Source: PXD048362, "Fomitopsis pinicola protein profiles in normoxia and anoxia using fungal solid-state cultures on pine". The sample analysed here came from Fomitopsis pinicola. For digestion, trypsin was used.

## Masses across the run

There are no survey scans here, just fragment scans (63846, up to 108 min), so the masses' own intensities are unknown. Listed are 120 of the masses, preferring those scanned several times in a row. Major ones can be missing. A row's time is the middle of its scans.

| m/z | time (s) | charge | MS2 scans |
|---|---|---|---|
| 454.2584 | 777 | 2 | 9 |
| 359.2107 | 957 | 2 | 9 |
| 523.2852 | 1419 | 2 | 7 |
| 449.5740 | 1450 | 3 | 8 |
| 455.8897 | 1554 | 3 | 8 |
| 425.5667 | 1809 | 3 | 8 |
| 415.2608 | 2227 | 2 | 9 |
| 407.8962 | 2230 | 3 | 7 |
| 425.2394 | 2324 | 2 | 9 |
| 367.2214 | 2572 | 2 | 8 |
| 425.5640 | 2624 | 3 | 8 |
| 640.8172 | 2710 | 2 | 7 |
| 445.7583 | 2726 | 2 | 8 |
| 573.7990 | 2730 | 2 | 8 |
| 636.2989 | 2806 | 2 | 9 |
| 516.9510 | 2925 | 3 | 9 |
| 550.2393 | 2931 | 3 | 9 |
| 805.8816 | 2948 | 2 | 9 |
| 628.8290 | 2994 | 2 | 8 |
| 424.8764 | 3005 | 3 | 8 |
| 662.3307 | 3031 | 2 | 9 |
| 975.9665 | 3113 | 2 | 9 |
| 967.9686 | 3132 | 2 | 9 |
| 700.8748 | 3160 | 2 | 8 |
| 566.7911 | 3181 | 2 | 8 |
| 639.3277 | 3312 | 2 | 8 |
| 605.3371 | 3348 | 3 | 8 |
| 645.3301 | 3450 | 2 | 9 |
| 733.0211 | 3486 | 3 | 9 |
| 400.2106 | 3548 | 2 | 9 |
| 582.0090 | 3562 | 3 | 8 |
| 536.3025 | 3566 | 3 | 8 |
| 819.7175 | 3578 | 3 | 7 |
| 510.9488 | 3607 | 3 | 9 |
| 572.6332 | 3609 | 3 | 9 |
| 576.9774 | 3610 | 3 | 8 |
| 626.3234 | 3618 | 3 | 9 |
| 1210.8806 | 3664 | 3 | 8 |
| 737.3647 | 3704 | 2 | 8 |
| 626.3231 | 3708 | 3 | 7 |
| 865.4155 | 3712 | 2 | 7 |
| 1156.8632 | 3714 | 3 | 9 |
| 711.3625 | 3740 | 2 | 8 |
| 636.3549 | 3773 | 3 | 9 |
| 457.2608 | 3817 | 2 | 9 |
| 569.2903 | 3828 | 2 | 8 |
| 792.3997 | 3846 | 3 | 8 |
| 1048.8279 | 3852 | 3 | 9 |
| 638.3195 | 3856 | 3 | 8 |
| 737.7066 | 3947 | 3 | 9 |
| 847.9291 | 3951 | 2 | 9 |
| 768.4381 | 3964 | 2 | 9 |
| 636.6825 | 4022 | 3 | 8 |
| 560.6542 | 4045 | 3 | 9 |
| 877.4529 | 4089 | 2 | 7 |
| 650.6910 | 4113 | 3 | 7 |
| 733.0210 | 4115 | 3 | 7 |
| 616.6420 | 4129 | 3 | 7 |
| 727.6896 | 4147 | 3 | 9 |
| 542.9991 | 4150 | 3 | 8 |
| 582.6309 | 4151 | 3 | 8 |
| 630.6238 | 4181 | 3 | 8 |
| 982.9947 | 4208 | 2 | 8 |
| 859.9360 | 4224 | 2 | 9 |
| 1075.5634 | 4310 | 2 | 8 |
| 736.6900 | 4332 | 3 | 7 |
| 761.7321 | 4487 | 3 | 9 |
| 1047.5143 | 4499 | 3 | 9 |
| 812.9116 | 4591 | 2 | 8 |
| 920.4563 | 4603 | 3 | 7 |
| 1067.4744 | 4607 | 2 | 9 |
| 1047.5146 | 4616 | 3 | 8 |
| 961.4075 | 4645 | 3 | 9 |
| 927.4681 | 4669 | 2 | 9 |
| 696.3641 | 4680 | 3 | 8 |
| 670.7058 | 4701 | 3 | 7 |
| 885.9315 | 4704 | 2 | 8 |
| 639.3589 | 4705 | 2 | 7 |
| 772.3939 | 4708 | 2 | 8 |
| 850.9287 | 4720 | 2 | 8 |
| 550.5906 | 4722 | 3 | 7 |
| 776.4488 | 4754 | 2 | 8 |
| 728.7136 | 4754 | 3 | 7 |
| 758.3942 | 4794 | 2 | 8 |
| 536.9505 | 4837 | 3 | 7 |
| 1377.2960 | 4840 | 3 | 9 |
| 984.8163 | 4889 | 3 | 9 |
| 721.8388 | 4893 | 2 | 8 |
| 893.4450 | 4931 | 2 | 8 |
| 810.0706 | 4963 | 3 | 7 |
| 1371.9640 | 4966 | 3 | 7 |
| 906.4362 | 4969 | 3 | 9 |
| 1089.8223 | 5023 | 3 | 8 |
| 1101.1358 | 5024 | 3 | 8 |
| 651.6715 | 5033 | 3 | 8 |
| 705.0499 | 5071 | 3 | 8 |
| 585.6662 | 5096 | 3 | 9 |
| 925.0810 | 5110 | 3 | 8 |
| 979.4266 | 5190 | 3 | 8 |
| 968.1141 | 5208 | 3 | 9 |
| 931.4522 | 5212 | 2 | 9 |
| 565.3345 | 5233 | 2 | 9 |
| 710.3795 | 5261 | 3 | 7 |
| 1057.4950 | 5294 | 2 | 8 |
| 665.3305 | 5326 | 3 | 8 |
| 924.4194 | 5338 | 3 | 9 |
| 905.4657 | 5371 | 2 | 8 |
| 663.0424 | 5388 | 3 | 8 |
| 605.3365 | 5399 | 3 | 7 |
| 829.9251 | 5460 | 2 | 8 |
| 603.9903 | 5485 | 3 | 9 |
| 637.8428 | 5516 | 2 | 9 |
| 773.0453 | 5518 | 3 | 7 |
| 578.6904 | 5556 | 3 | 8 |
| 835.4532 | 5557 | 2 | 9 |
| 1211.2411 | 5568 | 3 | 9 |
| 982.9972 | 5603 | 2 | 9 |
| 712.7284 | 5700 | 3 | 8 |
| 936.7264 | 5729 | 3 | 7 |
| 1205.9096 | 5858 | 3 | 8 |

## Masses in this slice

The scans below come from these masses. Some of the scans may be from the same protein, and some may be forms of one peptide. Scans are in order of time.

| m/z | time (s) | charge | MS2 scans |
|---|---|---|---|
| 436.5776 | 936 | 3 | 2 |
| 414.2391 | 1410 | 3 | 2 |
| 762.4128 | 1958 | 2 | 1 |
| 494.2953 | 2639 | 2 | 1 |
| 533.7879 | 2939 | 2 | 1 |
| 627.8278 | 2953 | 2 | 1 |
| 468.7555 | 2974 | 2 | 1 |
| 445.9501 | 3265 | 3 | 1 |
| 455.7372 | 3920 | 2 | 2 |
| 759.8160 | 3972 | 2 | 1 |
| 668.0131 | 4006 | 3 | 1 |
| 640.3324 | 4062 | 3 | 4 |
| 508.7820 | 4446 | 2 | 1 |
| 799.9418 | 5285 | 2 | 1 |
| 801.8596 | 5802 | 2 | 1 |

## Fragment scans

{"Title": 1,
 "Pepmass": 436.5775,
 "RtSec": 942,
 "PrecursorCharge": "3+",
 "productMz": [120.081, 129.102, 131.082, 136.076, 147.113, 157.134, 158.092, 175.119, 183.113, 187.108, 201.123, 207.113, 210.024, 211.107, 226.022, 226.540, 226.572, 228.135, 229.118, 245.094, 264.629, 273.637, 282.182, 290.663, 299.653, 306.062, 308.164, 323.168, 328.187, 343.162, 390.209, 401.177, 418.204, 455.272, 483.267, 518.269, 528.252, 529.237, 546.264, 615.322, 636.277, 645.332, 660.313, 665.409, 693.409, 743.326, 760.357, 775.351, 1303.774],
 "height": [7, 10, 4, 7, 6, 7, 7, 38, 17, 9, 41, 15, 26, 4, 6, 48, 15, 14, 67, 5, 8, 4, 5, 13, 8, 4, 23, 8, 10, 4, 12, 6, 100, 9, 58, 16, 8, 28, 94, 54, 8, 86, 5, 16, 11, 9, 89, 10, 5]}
Best match: ARPSAPLPQSQR [99%]
Matched peaks:
ion	m/z
b5+	483.267
y5+	615.322
y1+	175.119
y5++	308.164
y4+	518.269
a7+	665.409
b6++	290.663
y3+	390.209
b7+	693.409
a5+	455.272
y5-NH3++	299.653
y1-NH3+	158.092
int(APL)	282.182

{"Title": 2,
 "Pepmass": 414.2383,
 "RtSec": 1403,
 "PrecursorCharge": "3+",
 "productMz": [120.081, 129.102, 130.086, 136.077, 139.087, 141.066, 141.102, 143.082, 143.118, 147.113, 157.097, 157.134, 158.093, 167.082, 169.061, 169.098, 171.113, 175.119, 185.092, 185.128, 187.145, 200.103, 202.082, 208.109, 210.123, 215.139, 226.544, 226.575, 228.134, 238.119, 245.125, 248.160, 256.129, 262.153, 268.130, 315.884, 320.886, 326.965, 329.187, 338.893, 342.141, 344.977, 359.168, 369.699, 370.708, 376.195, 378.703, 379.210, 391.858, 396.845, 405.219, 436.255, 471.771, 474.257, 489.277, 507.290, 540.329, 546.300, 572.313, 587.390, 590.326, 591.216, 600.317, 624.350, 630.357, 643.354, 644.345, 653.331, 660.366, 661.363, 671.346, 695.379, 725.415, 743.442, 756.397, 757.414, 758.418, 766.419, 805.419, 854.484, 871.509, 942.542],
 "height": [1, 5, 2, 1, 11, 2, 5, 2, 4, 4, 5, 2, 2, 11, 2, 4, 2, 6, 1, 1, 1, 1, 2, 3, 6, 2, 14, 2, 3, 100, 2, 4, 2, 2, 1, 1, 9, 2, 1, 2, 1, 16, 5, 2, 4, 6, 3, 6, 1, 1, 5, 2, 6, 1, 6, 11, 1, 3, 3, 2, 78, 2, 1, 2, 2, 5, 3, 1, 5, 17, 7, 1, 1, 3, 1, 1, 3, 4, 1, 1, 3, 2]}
Best match: GGLAAQLRPETK [90%]
Matched peaks:
ion	m/z
y9++	507.290
b3-H2O+	210.123
y8++	471.771
y1-H2O+	129.102
y1+	147.113
y2+	248.160
y6+	743.442
b3+	228.134
y7++	436.255
y5+	630.357
y1-NH3+	130.086
y8+	942.542
y4+	474.257

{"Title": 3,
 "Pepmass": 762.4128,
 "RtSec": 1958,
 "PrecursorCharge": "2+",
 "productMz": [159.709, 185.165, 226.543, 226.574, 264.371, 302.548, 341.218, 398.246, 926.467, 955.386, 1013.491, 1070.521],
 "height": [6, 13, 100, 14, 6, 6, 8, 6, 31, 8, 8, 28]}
Best match: IVGALGSPSSSPQPAR [90%]
Matched peaks:
ion	m/z
y9+	926.467
y11+	1070.521
a2+	185.165
y10+	1013.491
b4+	341.218

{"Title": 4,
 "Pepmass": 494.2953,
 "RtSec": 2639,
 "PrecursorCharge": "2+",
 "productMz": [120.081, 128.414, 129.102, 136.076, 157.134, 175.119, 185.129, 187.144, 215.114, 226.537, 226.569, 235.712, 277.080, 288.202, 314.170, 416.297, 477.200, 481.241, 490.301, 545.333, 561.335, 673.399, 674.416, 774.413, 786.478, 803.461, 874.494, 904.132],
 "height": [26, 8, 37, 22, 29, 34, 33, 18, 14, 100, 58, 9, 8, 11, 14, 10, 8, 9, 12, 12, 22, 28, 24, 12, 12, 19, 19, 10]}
Best match: LAELATTLR [99%]
Matched peaks:
ion	m/z
y1+	175.119
b2+	185.129
a2+	157.134
y6+	674.416
y5+	561.335
y8+	874.494
y7+	803.461
b3+	314.170
y4+	490.301
y2+	288.202

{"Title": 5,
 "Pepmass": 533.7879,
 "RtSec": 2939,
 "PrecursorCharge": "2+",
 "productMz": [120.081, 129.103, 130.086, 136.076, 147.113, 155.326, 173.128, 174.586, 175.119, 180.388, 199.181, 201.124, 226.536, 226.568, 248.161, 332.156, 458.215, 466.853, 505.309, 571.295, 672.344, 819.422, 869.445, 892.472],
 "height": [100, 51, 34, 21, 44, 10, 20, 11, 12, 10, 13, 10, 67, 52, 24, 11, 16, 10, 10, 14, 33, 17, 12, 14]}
Best match: RWDLTFTK [90%]
Matched peaks:
ion	m/z
immonium F	120.081
y1-H2O+	129.103
y1+	147.113
y1-NH3+	130.086
b5+	672.344
y2+	248.161
b6+	819.422
b3+	458.215
b4+	571.295
y7-H2O+	892.472

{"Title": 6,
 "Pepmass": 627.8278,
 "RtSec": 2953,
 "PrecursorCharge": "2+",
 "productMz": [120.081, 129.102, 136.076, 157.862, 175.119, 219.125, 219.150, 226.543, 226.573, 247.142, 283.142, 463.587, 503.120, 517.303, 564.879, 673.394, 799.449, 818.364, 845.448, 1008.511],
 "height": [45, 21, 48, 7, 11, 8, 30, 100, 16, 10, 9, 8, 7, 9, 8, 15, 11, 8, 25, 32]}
Best match: VFYGDANTIVR [90%]
Matched peaks:
ion	m/z
immonium Y	136.076
immonium F	120.081
y9+	1008.511
a2+	219.150
y8+	845.448
y6+	673.394
y1+	175.119
b2+	247.142

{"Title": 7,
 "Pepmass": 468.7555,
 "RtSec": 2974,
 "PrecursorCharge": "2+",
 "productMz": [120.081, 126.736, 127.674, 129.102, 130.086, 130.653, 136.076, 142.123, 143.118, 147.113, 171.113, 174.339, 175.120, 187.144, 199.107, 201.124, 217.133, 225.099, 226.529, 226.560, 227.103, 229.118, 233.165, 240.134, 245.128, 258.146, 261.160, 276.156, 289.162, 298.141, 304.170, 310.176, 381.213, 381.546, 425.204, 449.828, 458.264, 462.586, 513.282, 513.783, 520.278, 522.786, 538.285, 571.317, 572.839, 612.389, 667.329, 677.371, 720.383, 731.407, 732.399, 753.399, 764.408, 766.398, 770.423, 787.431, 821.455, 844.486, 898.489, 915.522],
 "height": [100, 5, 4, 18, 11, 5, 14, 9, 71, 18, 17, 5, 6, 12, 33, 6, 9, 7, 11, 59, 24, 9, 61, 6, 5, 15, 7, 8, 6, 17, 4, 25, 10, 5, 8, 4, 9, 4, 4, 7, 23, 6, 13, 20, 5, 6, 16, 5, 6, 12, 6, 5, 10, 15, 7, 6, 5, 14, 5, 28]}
Best match: GLVELDYK [99%]
Matched peaks:
ion	m/z
a2+	143.118
y2+	310.176
y4-H2O+	520.278
y1+	147.113
y1-H2O+	129.102
b2+	171.113
y5+	667.329
y6+	766.398
immonium Y	136.076
y4+	538.285
y1-NH3+	130.086
b4-H2O+	381.213
y3+	425.204

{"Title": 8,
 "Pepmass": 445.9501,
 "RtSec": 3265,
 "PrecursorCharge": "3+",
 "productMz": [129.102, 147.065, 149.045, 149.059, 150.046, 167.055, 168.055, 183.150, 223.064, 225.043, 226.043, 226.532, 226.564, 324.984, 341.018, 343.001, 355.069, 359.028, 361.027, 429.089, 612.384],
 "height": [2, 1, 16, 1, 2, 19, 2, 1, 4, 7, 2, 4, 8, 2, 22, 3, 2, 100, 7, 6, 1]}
Best match: LAPPLKDSLIIR [60%]
Matched peaks: none

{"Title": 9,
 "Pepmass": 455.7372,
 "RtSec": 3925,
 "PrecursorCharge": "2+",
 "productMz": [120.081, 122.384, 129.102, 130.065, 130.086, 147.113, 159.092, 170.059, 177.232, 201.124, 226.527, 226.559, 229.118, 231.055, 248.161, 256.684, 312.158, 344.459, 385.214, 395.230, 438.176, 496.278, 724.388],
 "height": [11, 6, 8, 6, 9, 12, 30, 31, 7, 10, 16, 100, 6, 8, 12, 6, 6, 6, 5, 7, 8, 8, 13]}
Best match: WDLTFTK [99%]
Matched peaks:
ion	m/z
immonium W	159.092
y6+	724.388
y1+	147.113
y2+	248.161
immonium F	120.081
y1-NH3+	130.086
y1-H2O+	129.102
y4+	496.278
y3+	395.230

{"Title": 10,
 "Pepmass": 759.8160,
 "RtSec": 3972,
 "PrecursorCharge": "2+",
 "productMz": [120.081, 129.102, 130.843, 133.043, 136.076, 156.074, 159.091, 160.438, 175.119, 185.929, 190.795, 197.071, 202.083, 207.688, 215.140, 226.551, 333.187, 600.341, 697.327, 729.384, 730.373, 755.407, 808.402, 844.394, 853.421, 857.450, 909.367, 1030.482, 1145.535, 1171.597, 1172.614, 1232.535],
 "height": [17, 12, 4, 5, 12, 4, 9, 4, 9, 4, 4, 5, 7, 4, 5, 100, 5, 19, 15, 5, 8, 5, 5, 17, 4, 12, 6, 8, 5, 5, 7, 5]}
Best match: DGNSDWFNYSTGR [99%]
Matched peaks:
ion	m/z
immonium F	120.081
y7+	844.394
y6+	697.327
immonium Y	136.076
y1+	175.119
immonium W	159.091
y8+	1030.482
y10+	1232.535
y3+	333.187

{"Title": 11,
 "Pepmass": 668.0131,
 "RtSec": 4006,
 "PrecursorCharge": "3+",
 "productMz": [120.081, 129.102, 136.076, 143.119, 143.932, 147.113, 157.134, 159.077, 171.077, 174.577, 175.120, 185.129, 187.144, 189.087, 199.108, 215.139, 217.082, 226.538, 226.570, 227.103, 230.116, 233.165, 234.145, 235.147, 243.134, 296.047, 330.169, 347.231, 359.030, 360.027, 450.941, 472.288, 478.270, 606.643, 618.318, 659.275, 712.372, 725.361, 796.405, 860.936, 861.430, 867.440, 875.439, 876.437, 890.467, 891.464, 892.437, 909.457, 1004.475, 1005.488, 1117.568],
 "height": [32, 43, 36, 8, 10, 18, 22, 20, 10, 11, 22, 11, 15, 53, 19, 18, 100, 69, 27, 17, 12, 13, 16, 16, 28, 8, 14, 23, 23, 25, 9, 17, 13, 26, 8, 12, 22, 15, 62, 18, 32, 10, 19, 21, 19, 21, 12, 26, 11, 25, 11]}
Best match: ALPEGEEFADDRVIATLR [90%]
Matched peaks:
ion	m/z
y14++	796.405
immonium F	120.081
y16++	909.457
y16+++	606.643
a2+	157.134
y1+	175.120
y15++	860.936
y8++	472.288
b2+	185.129

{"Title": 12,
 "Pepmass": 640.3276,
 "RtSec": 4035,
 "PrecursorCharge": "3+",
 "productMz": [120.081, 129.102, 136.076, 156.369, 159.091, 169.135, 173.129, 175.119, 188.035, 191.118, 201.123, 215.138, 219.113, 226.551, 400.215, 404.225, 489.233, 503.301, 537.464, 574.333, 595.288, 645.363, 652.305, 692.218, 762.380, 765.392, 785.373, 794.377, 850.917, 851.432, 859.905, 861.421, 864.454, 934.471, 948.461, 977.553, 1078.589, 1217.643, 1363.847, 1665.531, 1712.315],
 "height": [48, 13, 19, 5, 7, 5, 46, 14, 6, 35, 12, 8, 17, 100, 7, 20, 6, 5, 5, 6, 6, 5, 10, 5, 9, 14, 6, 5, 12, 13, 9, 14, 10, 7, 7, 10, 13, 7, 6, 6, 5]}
Best match: AFLEDGAHTLVLYNAER [99%]
Matched peaks:
ion	m/z
immonium F	120.081
a2+	191.118
immonium Y	136.076
b2+	219.113
y1+	175.119
y6+	765.392
y9+	1078.589
y15++	850.917
y8+	977.553
y5+	652.305
y7+	864.454
y14-H2O++	785.373
y4+	489.233
y14++	794.377

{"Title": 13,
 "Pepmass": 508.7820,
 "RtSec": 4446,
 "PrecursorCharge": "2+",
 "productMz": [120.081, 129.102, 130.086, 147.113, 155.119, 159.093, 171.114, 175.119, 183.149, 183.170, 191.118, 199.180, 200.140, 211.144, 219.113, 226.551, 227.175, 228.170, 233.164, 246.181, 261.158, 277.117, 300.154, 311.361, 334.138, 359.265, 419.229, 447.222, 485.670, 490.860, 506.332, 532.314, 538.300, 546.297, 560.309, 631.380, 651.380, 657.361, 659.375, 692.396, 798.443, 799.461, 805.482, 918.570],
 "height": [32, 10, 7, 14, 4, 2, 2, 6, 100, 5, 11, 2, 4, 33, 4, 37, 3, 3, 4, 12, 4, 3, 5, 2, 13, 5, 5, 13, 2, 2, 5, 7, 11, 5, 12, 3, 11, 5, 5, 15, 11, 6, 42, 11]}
Best match: AFFISYIR [95%]
Matched peaks:
ion	m/z
immonium F	120.081
y5+	651.380
y6+	798.443
a2+	191.118
y4+	538.300
y1+	175.119
b2+	219.113

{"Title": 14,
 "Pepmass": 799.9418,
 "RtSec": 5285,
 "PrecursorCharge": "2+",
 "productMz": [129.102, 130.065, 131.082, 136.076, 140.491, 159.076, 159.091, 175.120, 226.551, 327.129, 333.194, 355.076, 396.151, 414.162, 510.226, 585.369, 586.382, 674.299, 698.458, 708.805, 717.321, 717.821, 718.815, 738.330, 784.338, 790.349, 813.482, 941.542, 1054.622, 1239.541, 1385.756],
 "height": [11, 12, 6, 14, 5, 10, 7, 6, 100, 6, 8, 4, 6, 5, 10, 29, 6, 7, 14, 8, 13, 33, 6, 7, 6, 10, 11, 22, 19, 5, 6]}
Best match: ENTSLLQDIPLSLR [90%]
Matched peaks:
ion	m/z
y5+	585.369
y8+	941.542
y9+	1054.622
y6+	698.458
y7+	813.482
y1+	175.120
b3-H2O+	327.129
b4-H2O+	414.162

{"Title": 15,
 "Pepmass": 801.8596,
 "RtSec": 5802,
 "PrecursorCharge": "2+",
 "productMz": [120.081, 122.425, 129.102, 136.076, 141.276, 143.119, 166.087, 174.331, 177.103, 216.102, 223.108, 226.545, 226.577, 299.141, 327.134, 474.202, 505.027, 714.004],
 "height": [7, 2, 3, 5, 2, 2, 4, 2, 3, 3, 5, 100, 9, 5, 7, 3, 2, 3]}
Best match: YYFVYDAGSSQVGF [80%]
Matched peaks:
ion	m/z
immonium F	120.081
b2+	327.134
immonium Y	136.076
a2+	299.141
y2+	223.108
y1+	166.087
b3+	474.202

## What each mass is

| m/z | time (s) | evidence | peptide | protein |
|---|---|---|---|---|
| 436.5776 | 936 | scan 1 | ARPSAPLPQSQR | DUF1682-domain-containing protein (S8EFJ4) |
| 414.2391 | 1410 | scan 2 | GGLAAQLRPETK | DUF1682-domain-containing protein (S8EFJ4) |
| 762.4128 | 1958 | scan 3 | IVGALGSPSSSPQPAR | Cytoplasmic protein (S8EHG4) |
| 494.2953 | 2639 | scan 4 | LAELATTLR | Cytoplasmic protein (S8EHG4) |
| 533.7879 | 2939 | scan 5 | RWDLTFTK | DUF1682-domain-containing protein (S8EFJ4) |
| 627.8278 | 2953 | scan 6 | VFYGDANTIVR | Cytoplasmic protein (S8EHG4) |
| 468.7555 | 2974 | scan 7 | GLVELDYK | DUF1682-domain-containing protein (S8EFJ4) |
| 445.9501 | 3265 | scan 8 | LAPPLKDSLIIR (uncertain) | Cytoplasmic protein (S8EHG4), if the peptide is right |
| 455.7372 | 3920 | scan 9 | WDLTFTK | DUF1682-domain-containing protein (S8EFJ4) |
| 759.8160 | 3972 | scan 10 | DGNSDWFNYSTGR | DUF1682-domain-containing protein (S8EFJ4) |
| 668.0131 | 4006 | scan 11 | ALPEGEEFADDRVIATLR | Cytoplasmic protein (S8EHG4) |
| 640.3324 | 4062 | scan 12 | AFLEDGAHTLVLYNAER | Cytoplasmic protein (S8EHG4) |
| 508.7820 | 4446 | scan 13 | AFFISYIR | Cytoplasmic protein (S8EHG4) |
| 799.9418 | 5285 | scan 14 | ENTSLLQDIPLSLR | Cytoplasmic protein (S8EHG4) |
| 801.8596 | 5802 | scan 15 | YYFVYDAGSSQVGF (uncertain) | Peptidase A1 domain-containing protein (S8FUX5), if the peptide is right |

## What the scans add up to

- Scans 1, 2, 5, 7, 9 and 10: 6 peptides of DUF1682-domain-containing protein (FOMPIDRAFT_1142145, S8EFJ4, Fomitopsis schrenkii). These scans cover residues 93-105, 133-140, 180-187, 244-255 and 299-310 of its 382 residues.
- Scans 3, 4, 6, 11, 12, 13 and 14: 7 peptides of Cytoplasmic protein (FOMPIDRAFT_1117985, S8EHG4, Fomitopsis schrenkii). These scans cover residues 154-162, 427-442, 649-673, 823-839, 1553-1560 and 1595-1612 of its 2185 residues. Scan 8 may belong here too.